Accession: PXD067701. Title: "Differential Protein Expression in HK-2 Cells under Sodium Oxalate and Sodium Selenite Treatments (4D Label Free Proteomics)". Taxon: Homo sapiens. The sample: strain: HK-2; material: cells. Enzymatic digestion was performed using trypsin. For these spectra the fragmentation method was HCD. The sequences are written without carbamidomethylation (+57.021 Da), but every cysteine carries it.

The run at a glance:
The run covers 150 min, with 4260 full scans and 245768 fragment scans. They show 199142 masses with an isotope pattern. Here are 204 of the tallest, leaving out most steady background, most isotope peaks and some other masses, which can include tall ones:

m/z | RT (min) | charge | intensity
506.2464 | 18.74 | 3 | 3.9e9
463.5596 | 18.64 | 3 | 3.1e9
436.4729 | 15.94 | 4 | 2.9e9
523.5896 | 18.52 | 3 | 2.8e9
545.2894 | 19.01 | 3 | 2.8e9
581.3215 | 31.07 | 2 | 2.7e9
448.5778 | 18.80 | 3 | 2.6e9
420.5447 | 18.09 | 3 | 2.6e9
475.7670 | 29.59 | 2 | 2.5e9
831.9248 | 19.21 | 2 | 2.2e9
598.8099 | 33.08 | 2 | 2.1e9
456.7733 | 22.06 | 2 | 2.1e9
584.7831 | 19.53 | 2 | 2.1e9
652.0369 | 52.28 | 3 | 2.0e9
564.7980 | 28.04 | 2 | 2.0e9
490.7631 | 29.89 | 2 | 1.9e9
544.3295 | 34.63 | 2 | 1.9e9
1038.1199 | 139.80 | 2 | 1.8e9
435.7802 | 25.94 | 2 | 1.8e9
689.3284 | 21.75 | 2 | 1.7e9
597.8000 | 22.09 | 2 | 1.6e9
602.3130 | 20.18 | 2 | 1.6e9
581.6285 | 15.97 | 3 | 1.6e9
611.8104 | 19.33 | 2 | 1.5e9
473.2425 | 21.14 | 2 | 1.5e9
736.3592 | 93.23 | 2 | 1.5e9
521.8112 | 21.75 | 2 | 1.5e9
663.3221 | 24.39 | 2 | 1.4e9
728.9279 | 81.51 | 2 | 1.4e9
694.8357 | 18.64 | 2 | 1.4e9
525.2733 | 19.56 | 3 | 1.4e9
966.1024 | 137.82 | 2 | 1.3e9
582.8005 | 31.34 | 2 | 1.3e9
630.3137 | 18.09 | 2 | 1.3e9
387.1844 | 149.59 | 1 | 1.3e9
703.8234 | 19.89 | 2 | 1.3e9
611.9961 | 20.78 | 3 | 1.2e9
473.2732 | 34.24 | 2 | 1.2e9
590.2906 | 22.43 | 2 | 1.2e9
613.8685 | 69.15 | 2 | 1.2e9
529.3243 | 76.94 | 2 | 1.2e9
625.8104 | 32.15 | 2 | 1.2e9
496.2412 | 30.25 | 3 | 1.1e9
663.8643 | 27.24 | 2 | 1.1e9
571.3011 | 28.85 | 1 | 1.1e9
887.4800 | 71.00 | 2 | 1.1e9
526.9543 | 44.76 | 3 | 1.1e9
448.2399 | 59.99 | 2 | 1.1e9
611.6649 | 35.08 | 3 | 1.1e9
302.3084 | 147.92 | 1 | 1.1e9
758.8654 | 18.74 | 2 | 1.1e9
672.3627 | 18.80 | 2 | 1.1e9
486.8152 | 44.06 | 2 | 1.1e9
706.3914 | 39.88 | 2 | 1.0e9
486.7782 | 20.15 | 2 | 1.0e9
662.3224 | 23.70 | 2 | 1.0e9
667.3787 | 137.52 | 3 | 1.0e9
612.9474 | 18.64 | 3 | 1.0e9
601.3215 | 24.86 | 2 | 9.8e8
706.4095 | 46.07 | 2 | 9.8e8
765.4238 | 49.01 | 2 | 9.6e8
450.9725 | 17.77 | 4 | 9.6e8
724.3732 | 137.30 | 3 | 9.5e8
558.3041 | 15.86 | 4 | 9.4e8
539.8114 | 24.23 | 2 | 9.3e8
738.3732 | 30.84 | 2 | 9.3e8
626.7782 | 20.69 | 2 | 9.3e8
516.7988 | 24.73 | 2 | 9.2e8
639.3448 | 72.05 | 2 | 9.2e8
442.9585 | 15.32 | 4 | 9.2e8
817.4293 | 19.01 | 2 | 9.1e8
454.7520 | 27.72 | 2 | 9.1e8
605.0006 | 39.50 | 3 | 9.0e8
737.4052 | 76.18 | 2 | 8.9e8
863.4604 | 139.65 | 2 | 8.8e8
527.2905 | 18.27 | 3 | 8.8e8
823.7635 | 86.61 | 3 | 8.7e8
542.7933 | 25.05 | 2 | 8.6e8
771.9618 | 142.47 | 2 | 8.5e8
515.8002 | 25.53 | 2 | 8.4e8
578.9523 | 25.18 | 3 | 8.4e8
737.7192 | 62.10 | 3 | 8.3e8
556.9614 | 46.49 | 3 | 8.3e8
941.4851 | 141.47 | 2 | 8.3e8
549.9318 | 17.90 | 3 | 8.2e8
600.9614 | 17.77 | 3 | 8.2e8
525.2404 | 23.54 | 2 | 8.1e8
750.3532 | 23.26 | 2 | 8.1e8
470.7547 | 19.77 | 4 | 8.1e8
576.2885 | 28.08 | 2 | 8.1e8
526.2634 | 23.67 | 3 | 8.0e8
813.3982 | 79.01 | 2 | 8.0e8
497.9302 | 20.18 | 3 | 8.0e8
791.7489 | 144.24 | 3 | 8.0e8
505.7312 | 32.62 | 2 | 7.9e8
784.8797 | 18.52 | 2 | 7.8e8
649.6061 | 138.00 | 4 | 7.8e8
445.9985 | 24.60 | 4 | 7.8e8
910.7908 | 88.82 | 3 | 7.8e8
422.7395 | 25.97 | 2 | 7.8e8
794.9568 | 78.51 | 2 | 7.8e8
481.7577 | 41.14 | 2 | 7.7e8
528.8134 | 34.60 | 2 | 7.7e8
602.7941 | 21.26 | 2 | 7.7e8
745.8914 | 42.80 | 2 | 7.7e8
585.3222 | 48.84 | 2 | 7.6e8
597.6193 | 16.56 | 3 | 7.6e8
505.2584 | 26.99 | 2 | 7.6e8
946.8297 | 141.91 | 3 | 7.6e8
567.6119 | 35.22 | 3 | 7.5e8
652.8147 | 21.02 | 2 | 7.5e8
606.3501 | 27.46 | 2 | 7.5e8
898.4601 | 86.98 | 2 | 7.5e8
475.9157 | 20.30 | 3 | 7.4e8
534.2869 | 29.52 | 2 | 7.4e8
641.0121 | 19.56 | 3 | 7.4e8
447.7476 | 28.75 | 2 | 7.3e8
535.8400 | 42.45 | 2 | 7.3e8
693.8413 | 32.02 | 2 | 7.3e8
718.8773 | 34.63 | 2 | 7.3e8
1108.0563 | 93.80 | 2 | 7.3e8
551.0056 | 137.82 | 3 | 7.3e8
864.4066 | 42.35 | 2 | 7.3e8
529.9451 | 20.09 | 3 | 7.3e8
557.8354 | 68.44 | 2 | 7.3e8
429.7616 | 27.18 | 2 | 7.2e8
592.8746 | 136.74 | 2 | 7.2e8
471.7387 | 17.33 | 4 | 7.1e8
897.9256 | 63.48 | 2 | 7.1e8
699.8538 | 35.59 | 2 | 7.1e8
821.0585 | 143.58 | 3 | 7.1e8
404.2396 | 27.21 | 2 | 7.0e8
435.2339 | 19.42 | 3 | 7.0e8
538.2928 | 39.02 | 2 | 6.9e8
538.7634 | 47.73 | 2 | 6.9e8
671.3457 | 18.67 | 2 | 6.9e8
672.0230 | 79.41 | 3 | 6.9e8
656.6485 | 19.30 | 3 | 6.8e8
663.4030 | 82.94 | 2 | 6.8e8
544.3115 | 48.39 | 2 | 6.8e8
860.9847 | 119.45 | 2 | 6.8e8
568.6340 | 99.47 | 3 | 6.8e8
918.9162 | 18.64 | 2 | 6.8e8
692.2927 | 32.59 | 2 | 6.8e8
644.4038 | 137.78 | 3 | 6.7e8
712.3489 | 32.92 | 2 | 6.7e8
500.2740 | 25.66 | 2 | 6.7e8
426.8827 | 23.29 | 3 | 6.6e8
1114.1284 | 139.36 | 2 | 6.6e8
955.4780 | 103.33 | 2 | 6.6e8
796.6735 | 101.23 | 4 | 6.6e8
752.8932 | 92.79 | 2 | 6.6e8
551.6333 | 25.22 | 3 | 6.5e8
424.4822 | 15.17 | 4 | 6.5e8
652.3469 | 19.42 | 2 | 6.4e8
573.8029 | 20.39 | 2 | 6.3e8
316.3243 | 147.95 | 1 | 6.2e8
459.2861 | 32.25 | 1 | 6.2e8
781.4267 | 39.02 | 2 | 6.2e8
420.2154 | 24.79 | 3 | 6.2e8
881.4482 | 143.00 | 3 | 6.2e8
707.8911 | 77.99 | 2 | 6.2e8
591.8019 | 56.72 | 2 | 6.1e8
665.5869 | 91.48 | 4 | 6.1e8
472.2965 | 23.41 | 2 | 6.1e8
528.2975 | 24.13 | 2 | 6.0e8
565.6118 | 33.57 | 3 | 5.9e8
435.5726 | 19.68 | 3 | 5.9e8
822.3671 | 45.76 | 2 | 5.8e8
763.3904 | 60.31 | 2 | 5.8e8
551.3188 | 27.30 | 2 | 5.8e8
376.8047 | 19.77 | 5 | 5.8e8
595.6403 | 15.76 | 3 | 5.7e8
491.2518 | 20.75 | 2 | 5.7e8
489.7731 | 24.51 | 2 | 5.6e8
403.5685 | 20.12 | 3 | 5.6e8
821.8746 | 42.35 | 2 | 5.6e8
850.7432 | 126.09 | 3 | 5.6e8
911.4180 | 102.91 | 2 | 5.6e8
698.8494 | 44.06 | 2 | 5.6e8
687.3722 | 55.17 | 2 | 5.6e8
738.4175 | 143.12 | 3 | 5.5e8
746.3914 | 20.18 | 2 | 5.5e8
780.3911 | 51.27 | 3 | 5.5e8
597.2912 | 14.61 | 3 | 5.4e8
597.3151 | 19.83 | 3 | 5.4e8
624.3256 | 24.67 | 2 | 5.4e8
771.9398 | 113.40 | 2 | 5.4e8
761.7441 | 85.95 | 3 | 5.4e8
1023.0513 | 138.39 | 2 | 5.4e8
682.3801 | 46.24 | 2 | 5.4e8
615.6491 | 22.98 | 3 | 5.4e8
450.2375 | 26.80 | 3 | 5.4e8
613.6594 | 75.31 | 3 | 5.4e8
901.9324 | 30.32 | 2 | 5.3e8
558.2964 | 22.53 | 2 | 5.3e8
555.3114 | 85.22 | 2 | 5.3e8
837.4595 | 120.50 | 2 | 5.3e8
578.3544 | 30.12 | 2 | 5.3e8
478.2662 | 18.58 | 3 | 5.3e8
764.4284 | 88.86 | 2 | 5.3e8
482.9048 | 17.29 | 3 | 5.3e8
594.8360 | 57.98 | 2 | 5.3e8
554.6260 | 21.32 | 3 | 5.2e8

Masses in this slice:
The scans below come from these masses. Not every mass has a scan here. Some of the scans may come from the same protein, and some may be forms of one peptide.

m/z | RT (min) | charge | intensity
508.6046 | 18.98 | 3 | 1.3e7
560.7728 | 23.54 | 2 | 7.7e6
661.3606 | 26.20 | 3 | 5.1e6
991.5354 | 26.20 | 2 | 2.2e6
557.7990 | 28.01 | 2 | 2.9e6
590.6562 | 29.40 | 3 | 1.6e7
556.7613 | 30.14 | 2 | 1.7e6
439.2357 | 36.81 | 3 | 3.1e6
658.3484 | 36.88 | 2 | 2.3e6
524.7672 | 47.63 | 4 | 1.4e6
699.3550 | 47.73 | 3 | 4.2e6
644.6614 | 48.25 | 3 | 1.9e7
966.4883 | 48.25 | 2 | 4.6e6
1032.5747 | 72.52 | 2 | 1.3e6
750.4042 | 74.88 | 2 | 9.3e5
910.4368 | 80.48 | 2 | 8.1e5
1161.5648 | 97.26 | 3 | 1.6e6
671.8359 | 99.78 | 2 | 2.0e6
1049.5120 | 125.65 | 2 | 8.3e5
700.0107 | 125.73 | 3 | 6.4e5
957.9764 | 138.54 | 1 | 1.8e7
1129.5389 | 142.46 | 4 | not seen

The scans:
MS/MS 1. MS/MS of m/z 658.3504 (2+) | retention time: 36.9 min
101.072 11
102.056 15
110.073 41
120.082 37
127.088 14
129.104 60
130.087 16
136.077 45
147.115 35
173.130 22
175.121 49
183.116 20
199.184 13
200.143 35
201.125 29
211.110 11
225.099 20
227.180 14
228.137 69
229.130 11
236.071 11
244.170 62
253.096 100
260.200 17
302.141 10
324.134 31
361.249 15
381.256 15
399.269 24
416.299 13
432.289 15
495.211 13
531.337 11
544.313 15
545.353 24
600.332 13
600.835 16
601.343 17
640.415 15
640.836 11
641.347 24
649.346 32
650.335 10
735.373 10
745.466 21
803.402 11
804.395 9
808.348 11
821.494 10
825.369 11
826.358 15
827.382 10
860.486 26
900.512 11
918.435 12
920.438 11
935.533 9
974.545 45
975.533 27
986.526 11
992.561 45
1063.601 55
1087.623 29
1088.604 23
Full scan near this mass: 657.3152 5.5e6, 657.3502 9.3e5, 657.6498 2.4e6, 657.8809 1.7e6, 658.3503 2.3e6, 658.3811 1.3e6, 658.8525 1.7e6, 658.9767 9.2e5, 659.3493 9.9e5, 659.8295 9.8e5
Peptide: DHAGNYIGISLR (confidence 99%)
Protein: DnaJ homolog subfamily C member 13 (DNAJC13, O75165)
Fragment ions: [(175.121, "y1"), (821.494, "y7"), (935.533, "y8"), (992.561, "y9"), (1063.601, "y10"), (600.835, "y11(2+)"), (253.096, "b2"), (324.134, "b3"), (640.415, "y6-18"), (974.545, "y9-18"), (975.533, "y9-17"), (225.099, "a2"), (649.346, "precursor-18(2+)"), (110.073, "immonium H"), (136.077, "immonium Y")]

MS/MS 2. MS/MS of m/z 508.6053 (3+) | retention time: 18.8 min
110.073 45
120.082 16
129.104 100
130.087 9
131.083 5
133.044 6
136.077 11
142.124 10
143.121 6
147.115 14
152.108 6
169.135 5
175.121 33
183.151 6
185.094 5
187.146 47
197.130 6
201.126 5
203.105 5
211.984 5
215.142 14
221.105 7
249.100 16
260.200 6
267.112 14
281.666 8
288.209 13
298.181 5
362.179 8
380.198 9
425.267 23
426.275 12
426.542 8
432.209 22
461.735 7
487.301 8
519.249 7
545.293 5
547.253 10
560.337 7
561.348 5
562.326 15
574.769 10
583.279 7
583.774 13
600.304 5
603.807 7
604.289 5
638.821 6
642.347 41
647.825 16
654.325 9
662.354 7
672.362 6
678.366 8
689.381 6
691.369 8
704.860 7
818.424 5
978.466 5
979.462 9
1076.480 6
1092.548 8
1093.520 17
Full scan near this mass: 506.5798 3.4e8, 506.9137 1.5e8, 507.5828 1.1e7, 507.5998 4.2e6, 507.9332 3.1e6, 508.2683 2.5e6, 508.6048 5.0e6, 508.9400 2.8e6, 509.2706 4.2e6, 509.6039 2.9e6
Peptide: EHILCTKPLPCR (confidence 99%)
Protein: Nuclear pore complex protein Nup88 (NUP88, Q99567)
Fragment ions: [(175.121, "y1"), (432.209, "y3"), (545.293, "y4"), (642.347, "y5"), (267.112, "b2"), (380.198, "b3"), (249.100, "b2-18"), (110.073, "immonium H"), (133.044, "immonium C(cam)")]

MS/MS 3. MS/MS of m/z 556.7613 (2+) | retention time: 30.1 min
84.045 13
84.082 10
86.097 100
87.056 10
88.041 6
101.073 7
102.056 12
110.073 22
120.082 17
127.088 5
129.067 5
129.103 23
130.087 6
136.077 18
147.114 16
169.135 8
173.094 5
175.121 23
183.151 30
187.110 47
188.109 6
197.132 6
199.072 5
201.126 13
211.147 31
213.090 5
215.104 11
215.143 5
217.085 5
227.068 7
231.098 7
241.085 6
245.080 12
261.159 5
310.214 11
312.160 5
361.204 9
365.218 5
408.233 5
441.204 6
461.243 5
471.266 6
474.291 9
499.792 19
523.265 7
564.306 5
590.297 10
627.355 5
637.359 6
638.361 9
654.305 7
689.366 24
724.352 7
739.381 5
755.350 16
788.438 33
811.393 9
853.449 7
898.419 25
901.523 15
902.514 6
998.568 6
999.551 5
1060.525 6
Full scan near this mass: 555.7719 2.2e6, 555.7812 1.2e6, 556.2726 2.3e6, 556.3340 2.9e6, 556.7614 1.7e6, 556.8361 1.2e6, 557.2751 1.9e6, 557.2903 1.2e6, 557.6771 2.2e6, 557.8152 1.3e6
Peptide: DVSSCEIFR (confidence 75%); alternatively another sequence or form (confidence 25%)
Protein: Coronin-2A (CORO2A, Q92828), if the peptide is right
Fragment ions: [(175.121, "y1"), (724.352, "y5"), (811.393, "y6"), (898.419, "y7"), (215.104, "b2"), (441.204, "y7-17(2+)"), (88.041, "a1"), (187.110, "a2"), (84.045, "immonium E-18"), (86.097, "immonium L/I"), (102.056, "immonium E"), (120.082, "immonium F")]

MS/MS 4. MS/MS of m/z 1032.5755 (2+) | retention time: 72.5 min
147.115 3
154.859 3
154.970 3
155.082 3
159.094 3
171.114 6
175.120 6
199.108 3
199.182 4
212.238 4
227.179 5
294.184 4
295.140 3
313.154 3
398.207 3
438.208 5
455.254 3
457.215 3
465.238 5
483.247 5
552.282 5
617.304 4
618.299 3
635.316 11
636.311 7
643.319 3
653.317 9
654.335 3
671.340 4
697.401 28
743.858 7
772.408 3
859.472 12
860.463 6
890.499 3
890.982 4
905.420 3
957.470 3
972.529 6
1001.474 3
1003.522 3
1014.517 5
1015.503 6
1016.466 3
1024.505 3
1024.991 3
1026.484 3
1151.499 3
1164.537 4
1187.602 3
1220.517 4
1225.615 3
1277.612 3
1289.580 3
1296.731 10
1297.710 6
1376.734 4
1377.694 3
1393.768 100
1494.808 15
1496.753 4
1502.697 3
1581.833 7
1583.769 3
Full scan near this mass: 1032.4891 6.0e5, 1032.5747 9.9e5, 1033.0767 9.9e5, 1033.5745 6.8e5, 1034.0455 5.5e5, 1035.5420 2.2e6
Peptide: GLGGPTSTPPNLISQEQLVR (confidence 90%)
Protein: Glycerol-3-phosphate acyltransferase 1, mitochondrial (GPAM, Q9HCL2)
Fragment ions: [(175.120, "y1"), (859.472, "y7"), (972.529, "y8"), (1296.731, "y11"), (1393.768, "y12"), (697.401, "y12(2+)"), (1494.808, "y13"), (1581.833, "y14"), (890.499, "y16(2+)"), (171.114, "b2"), (483.247, "b6"), (671.340, "b8"), (1376.734, "y12-17"), (465.238, "b6-18"), (552.282, "b7-18"), (653.317, "b8-18"), (155.082, "internal GP"), (199.108, "internal PT"), (199.182, "internal LI-28"), (227.179, "internal LI"), (313.154, "internal GGPT")]

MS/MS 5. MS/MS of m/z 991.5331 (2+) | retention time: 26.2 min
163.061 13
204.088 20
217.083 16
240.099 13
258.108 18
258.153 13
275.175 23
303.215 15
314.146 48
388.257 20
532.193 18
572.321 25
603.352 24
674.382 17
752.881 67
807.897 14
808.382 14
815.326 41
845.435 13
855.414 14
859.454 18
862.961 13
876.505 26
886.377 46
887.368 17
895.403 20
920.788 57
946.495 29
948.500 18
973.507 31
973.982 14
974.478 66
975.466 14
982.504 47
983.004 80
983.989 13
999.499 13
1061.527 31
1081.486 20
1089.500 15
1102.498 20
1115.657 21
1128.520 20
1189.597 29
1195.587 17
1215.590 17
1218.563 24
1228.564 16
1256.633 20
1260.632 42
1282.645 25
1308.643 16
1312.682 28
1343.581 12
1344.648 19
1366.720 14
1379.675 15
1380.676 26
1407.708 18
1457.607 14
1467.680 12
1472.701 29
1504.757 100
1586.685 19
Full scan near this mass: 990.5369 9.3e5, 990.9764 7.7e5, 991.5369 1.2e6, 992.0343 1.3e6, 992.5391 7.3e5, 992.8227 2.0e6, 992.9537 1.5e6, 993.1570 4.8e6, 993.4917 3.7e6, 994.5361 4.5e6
Peptide: EQLSSANHSLQLASQIQK (confidence 90%)
Protein: Homeobox protein cut-like 1 (CUX1, P39880)
Fragment ions: [(275.175, "y2"), (388.257, "y3"), (603.352, "y5"), (674.382, "y6"), (1115.657, "y10"), (1366.720, "y12"), (862.961, "y16(2+)"), (258.108, "b2"), (1195.587, "b11"), (1308.643, "b12"), (1379.675, "b13"), (240.099, "b2-18"), (845.435, "b16-18(2+)"), (982.504, "precursor-18(2+)"), (983.004, "precursor-17(2+)")]

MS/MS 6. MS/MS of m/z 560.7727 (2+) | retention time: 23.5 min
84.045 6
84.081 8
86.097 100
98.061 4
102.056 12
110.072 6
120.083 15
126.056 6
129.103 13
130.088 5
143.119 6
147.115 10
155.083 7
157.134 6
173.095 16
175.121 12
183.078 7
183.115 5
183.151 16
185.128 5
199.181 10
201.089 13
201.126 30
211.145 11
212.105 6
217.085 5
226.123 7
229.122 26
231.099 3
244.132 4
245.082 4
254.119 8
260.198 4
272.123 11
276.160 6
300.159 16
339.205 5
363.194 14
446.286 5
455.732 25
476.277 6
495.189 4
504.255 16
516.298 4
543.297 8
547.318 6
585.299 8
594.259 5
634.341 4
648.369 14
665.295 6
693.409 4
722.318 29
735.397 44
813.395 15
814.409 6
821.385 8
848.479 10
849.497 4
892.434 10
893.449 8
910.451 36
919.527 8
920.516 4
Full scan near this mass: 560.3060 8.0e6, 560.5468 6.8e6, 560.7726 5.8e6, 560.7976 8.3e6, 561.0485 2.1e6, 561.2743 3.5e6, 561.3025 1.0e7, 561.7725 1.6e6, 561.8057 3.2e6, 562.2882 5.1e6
Peptide: DIAVGAVCCR (confidence 99%)
Protein: N-alpha-acetyltransferase 50 (NAA50, Q9GZZ1)
Fragment ions: [(175.121, "y1"), (495.189, "y3"), (594.259, "y4"), (665.295, "y5"), (722.318, "y6"), (821.385, "y7"), (892.434, "y8"), (229.122, "b2"), (300.159, "b3"), (201.126, "a2"), (86.097, "immonium L/I")]

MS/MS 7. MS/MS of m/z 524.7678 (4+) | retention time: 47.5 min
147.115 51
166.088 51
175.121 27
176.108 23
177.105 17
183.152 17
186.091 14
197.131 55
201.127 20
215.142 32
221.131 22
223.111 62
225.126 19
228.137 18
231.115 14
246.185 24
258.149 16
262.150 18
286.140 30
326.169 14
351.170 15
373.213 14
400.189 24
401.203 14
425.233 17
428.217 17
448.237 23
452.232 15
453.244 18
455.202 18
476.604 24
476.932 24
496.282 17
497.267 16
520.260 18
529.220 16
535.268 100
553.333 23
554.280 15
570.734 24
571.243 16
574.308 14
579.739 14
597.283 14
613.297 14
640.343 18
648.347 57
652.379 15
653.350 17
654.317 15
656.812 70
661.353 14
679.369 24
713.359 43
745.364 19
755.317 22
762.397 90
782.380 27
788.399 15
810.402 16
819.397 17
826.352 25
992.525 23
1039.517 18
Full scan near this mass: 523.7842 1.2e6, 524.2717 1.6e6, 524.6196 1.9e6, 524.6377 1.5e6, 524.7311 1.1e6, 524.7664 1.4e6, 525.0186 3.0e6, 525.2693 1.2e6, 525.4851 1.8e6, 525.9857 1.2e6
Peptide: ELGSANVISWNHHEFEVK (confidence 90%)
Protein: DnaJ homolog subfamily C member 13 (DNAJC13, O75165)
Fragment ions: [(147.115, "y1"), (246.185, "y2"), (326.169, "y5(2+)"), (788.399, "y6"), (520.260, "y8(2+)"), (613.297, "y9(2+)"), (656.812, "y10(2+)"), (713.359, "y11(2+)"), (225.126, "b2-18"), (654.317, "b7-17"), (1039.517, "b10-18"), (215.142, "a2"), (258.149, "internal LGS")]

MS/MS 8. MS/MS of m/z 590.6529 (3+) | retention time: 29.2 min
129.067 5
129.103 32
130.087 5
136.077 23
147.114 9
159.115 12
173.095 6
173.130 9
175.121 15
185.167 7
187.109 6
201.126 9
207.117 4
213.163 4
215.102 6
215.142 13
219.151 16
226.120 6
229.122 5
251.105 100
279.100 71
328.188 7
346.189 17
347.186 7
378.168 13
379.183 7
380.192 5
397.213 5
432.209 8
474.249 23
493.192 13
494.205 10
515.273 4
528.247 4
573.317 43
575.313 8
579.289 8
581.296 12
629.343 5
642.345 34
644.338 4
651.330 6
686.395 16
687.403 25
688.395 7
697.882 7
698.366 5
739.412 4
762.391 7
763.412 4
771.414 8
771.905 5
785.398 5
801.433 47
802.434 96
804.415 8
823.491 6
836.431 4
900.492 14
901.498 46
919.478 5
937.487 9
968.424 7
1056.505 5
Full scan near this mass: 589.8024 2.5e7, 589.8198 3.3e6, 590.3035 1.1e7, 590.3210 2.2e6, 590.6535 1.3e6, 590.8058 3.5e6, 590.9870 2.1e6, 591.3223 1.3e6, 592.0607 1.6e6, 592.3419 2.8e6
Relative to scan 2, the neutral mass is about 246.14 Da heavier. Shared peaks include scan 2's y1, y3 and y5.
Peptide: FVEHILCTKPLPCR (confidence 80%); alternatively another sequence or form (confidence 20%)
Protein: Nuclear pore complex protein Nup88 (NUP88, Q99567), if the peptide is right
Fragment ions: [(175.121, "y1"), (432.209, "y3"), (642.345, "y5"), (629.343, "y10(2+)"), (697.882, "y11(2+)"), (762.391, "y12(2+)"), (739.412, "b6"), (219.151, "a2")]

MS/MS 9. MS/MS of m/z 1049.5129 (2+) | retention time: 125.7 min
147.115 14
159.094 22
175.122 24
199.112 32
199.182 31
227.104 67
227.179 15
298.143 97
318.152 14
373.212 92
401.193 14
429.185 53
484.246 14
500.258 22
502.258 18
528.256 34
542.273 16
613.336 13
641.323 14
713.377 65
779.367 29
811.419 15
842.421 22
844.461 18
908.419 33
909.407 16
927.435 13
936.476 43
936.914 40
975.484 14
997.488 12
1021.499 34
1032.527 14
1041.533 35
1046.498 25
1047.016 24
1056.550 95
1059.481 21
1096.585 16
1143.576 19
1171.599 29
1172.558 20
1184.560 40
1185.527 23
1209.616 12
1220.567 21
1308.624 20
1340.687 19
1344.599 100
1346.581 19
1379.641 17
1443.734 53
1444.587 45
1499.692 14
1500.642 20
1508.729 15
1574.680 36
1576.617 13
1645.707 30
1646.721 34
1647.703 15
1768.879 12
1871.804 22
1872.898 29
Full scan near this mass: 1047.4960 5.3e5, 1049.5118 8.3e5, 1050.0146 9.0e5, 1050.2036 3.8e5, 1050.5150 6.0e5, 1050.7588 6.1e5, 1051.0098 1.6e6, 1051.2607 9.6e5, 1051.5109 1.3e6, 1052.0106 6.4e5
Peptide: ILPEAMVCYLENYEPEK (confidence 99%)
Protein: DnaJ homolog subfamily C member 13 (DNAJC13, O75165)
Fragment ions: [(147.115, "y1"), (373.212, "y3"), (502.258, "y4"), (779.367, "y6"), (908.419, "y7"), (1021.499, "y8"), (1184.560, "y9"), (1344.599, "y10"), (227.179, "b2"), (484.246, "y4-18"), (199.182, "a2"), (298.143, "internal PEA"), (429.185, "internal PEAM"), (528.256, "internal PEAMV")]

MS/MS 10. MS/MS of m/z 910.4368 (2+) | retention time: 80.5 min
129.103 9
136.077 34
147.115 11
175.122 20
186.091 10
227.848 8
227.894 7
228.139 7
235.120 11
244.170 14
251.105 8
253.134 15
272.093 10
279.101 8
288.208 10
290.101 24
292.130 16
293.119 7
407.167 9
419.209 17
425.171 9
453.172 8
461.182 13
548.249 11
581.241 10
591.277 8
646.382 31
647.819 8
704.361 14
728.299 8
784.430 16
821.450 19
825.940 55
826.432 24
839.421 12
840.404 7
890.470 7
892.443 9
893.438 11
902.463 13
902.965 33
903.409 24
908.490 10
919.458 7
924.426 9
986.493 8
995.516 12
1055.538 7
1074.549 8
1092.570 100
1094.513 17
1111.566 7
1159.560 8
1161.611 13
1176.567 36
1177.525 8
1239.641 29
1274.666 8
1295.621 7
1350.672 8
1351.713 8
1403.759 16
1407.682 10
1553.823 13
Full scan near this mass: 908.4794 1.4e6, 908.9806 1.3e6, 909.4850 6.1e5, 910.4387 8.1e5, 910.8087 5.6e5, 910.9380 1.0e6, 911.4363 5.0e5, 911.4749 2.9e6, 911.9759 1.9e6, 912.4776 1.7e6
Peptide: SSDYQFPSSPFTDTLK (confidence 90%)
Protein: Protein TASOR (TASOR, Q9UK61)
Fragment ions: [(147.115, "y1"), (821.450, "y7"), (908.490, "y8"), (995.516, "y9"), (1092.570, "y10"), (1239.641, "y11"), (290.101, "b3"), (453.172, "b4"), (728.299, "b6"), (129.103, "y1-18"), (890.470, "y8-18"), (1074.549, "y10-18"), (1350.672, "y12-17"), (272.093, "b3-18"), (425.171, "a4"), (136.077, "immonium Y")]

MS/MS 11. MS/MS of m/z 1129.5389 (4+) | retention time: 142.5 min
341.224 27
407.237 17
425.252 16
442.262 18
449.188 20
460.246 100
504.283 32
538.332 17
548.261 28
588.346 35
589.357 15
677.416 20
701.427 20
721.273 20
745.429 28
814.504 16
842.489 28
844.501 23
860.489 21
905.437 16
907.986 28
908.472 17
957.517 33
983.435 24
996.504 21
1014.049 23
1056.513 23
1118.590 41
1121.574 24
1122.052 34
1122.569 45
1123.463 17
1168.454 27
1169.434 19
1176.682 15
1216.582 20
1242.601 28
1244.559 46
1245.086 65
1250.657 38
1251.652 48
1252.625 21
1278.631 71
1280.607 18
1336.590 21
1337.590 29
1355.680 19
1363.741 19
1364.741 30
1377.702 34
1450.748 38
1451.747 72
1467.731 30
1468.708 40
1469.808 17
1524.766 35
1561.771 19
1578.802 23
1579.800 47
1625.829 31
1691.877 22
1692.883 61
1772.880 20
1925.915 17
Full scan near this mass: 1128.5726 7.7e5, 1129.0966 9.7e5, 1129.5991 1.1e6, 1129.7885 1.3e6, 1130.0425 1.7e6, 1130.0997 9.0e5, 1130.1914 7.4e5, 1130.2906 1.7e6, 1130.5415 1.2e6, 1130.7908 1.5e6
Peptide: QLVTLFSAPNYCGEFDNAGGMMSVDETLMCSFQILKPSEK (confidence 90%)
Protein: Serine/threonine-protein phosphatase PP1-beta catalytic subunit (PPP1CB, P62140)
Fragment ions: [(460.246, "y4"), (588.346, "y5"), (701.427, "y6"), (814.504, "y7"), (1176.682, "y10"), (1467.731, "y12"), (1925.915, "y16"), (1056.513, "y18(2+)"), (1122.052, "y19(2+)"), (1244.559, "y22(2+)"), (341.224, "b3"), (442.262, "b4"), (860.489, "b8"), (538.332, "b5-17"), (842.489, "b8-18"), (449.188, "internal MMSV")]

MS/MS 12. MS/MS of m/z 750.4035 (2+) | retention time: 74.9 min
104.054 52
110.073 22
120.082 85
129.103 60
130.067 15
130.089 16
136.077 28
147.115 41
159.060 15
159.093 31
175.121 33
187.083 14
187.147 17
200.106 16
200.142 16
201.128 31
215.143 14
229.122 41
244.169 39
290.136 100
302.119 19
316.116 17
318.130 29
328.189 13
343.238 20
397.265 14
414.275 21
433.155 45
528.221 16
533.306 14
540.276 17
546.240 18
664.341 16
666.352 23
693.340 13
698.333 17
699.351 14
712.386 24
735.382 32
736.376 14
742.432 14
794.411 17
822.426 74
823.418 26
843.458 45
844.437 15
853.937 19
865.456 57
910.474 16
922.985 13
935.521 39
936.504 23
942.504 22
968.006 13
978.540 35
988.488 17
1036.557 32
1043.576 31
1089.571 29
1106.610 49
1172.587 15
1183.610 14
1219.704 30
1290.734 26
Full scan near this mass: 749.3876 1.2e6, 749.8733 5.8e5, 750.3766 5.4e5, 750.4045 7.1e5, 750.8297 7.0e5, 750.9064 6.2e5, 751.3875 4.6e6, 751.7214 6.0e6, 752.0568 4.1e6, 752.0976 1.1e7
Peptide: LDVETVMSIDHLK (confidence 99%)
Protein: Protein TASOR (TASOR, Q9UK61)
Fragment ions: [(147.115, "y1"), (712.386, "y6"), (942.504, "y8"), (1043.576, "y9"), (1172.587, "y10"), (229.122, "b2"), (328.189, "b3"), (988.488, "b9"), (129.103, "y1-18"), (130.089, "y1-17"), (540.276, "b5-18"), (104.054, "immonium M"), (110.073, "immonium H")]
Likely co-fragmented peptide: MWDLSSNQAIQIAQHDAPVK (3+, m/z 751.39): b2 318.130, y3 343.238, y4 414.275, b3 433.155, b4 546.240, y8 865.456, y9 978.540

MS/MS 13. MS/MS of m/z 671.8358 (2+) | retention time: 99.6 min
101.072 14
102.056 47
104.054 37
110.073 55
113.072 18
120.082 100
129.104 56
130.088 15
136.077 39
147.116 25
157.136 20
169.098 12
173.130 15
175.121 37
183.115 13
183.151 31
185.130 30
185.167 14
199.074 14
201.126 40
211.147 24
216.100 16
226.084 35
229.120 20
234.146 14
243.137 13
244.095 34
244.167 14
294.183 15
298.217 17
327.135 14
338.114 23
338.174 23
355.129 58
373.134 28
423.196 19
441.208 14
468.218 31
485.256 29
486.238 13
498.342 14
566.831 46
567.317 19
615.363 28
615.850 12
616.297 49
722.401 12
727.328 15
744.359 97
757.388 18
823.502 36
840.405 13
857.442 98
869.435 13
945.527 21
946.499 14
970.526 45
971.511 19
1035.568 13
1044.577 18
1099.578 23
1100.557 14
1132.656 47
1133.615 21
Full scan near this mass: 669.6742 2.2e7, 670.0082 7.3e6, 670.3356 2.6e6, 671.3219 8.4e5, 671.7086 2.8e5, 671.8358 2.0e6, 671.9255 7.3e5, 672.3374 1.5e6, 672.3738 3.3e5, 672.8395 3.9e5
Peptide: ENELLQMFYR (confidence 99%)
Protein: Coronin-2A (CORO2A, Q92828)
Fragment ions: [(175.121, "y1"), (485.256, "y3"), (616.297, "y4"), (744.359, "y5"), (857.442, "y6"), (970.526, "y7"), (1099.578, "y8"), (244.095, "b2"), (727.328, "y5-17"), (226.084, "b2-18"), (355.129, "b3-18"), (468.218, "b4-18"), (840.405, "b7-18"), (102.056, "a1"), (216.100, "a2"), (243.137, "internal EL"), (101.072, "immonium Q"), (104.054, "immonium M"), (120.082, "immonium F"), (136.077, "immonium Y")]

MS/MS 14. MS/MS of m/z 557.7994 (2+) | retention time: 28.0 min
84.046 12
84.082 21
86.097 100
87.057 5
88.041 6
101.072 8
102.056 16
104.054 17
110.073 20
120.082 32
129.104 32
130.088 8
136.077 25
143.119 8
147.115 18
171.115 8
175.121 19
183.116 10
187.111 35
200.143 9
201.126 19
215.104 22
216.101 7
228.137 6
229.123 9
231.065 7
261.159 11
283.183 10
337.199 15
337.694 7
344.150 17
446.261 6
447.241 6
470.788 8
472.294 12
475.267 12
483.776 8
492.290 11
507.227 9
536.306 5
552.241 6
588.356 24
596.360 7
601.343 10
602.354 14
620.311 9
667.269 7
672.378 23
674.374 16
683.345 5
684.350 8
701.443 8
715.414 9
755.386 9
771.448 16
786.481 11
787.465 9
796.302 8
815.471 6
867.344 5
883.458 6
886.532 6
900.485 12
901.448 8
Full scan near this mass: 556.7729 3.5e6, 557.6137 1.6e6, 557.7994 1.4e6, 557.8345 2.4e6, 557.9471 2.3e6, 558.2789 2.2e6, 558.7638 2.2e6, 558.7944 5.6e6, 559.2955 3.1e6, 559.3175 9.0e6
Peptide: DVEVAESPLR (confidence 99%)
Protein: Nuclear pore complex protein Nup88 (NUP88, Q99567)
Fragment ions: [(175.121, "y1"), (472.294, "y4"), (601.343, "y5"), (672.378, "y6"), (771.448, "y7"), (900.485, "y8"), (215.104, "b2"), (344.150, "b3"), (883.458, "y8-17"), (88.041, "a1"), (187.111, "a2"), (84.046, "immonium E-18"), (86.097, "immonium L/I"), (102.056, "immonium E")]

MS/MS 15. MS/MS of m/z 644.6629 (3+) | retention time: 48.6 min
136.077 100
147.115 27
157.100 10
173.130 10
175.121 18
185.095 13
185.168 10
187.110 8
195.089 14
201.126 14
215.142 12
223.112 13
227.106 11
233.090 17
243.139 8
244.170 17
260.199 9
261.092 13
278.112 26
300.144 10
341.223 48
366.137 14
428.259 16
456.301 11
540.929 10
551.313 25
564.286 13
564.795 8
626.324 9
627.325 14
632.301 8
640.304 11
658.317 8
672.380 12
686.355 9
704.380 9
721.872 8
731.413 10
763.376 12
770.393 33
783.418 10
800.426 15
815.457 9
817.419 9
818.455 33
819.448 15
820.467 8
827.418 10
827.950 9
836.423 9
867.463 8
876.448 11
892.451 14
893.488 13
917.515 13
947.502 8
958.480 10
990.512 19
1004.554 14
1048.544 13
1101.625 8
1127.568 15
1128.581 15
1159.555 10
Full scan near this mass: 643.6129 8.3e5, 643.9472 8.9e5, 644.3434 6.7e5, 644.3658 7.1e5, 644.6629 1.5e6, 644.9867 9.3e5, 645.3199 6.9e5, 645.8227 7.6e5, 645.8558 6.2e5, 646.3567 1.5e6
Peptide: EKDSPTPETFQMLSPPK (confidence 99%)
Protein: Isoform 2 of Procollagen-lysine,2-oxoglutarate 5-dioxygenase 2 (PLOD2, O00469-2) (or a close relative)
Fragment ions: [(147.115, "y1"), (244.170, "y2"), (341.223, "y3"), (428.259, "y4"), (672.380, "y6"), (800.426, "y7"), (947.502, "y8"), (1048.544, "y9"), (658.317, "b6"), (783.418, "y7-17"), (640.304, "b6-18")]

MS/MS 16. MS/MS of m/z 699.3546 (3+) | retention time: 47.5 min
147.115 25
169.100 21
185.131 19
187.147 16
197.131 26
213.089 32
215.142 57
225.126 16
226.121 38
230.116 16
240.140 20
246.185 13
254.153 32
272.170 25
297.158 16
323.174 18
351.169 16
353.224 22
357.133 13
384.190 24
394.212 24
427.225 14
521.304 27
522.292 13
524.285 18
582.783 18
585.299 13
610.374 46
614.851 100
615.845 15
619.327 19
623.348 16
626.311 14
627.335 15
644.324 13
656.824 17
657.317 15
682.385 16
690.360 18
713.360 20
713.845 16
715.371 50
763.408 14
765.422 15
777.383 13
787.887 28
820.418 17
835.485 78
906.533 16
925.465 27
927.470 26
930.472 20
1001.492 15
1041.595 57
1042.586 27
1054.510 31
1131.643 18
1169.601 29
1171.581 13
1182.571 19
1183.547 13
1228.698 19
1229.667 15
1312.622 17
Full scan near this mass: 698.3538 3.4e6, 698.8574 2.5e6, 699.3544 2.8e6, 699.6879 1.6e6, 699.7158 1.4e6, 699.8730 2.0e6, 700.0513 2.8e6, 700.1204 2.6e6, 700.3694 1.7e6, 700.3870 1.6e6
Same neutral mass as scan 7, at another charge and at about the same time. Recurring here: that scan's y1, y2, y10(2+) and y11(2+).
Peptide: ELGSANVISWNHHEFEVK (confidence 90%)
Protein: DnaJ homolog subfamily C member 13 (DNAJC13, O75165)
Fragment ions: [(147.115, "y1"), (246.185, "y2"), (522.292, "y4"), (925.465, "y7"), (1312.622, "y10"), (656.824, "y10(2+)"), (713.360, "y11(2+)"), (927.470, "y16(2+)"), (1171.581, "b11"), (787.887, "b14(2+)"), (225.126, "b2-18"), (215.142, "a2")]

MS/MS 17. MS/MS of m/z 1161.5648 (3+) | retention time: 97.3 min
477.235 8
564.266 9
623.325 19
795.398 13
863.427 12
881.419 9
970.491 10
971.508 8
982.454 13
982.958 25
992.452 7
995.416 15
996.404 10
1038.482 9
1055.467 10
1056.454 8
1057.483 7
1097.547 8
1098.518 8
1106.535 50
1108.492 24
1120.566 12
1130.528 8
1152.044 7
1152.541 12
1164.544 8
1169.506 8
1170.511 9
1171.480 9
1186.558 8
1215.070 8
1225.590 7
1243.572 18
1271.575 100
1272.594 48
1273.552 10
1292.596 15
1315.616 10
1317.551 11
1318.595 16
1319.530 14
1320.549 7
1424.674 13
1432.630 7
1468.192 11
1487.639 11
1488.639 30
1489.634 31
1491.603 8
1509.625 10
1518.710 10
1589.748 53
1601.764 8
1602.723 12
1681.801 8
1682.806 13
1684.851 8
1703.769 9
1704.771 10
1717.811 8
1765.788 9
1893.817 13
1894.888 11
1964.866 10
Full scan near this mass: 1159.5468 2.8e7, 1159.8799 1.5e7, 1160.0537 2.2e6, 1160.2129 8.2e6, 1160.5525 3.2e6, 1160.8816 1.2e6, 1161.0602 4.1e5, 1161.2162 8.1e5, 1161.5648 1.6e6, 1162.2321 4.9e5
Peptide: RSESYQEDIYPPTAGAQPSLTAQEWLSGMNR (confidence 90%)
Protein: Coronin-2A (CORO2A, Q92828)
Fragment ions: [(564.266, "y5"), (863.427, "y7"), (992.452, "y8"), (1292.596, "y11"), (1589.748, "y14"), (795.398, "y14(2+)"), (1717.811, "y15"), (1106.535, "y21(2+)"), (995.416, "b8"), (1108.492, "b9"), (1271.575, "b10"), (1765.788, "b16"), (1097.547, "y21-18(2+)")]

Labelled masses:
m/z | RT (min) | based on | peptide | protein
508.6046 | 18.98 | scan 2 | EHILCTKPLPCR | NUP88
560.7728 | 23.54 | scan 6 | DIAVGAVCCR | NAA50
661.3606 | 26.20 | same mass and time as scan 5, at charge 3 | EQLSSANHSLQLASQIQK | CUX1
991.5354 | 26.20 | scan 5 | EQLSSANHSLQLASQIQK | CUX1
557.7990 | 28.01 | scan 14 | DVEVAESPLR | NUP88
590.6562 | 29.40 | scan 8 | FVEHILCTKPLPCR (uncertain) | NUP88, if the peptide is right
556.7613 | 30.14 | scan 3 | DVSSCEIFR (uncertain) | CORO2A, if the peptide is right
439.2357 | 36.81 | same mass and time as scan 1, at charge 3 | DHAGNYIGISLR | DNAJC13
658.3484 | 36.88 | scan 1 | DHAGNYIGISLR | DNAJC13
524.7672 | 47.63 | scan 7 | ELGSANVISWNHHEFEVK | DNAJC13
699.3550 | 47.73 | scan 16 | ELGSANVISWNHHEFEVK | DNAJC13
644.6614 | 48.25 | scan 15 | EKDSPTPETFQMLSPPK | PLOD2 (or a close relative)
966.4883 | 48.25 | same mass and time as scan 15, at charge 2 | EKDSPTPETFQMLSPPK | PLOD2 (or a close relative)
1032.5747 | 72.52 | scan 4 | GLGGPTSTPPNLISQEQLVR | GPAM
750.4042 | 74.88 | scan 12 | LDVETVMSIDHLK | TASOR
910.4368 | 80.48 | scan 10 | SSDYQFPSSPFTDTLK | TASOR
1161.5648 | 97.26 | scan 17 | RSESYQEDIYPPTAGAQPSLTAQEWLSGMNR | CORO2A
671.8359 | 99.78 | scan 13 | ENELLQMFYR | CORO2A
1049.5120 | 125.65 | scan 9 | ILPEAMVCYLENYEPEK | DNAJC13
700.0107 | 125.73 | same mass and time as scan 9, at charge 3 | ILPEAMVCYLENYEPEK | DNAJC13
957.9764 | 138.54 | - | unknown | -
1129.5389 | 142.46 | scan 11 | QLVTLFSAPNYCGEFDNAGGMMSVDETLMCSFQILKPSEK | PPP1CB

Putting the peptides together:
- Scans 1, 7, 9 and 16: 3 peptides of DnaJ homolog subfamily C member 13 (DNAJC13, O75165). These scans cover residues 196-207, 800-817 and 1171-1187 of its 2243 residues.
- Scans 2 and 14: 2 peptides of Nuclear pore complex protein Nup88 (NUP88, Q99567). These scans cover residues 450-461 and 511-520 of its 741 residues. Scan 8 may belong here too.
- Scans 10 and 12: 2 peptides of Protein TASOR (TASOR, Q9UK61). These scans cover residues 391-403 and 971-986 of its 1670 residues.
- Scans 13 and 17: 2 peptides of Coronin-2A (CORO2A, Q92828). These scans cover residues 360-390 and 480-489 of its 525 residues. Scan 3 may belong here too.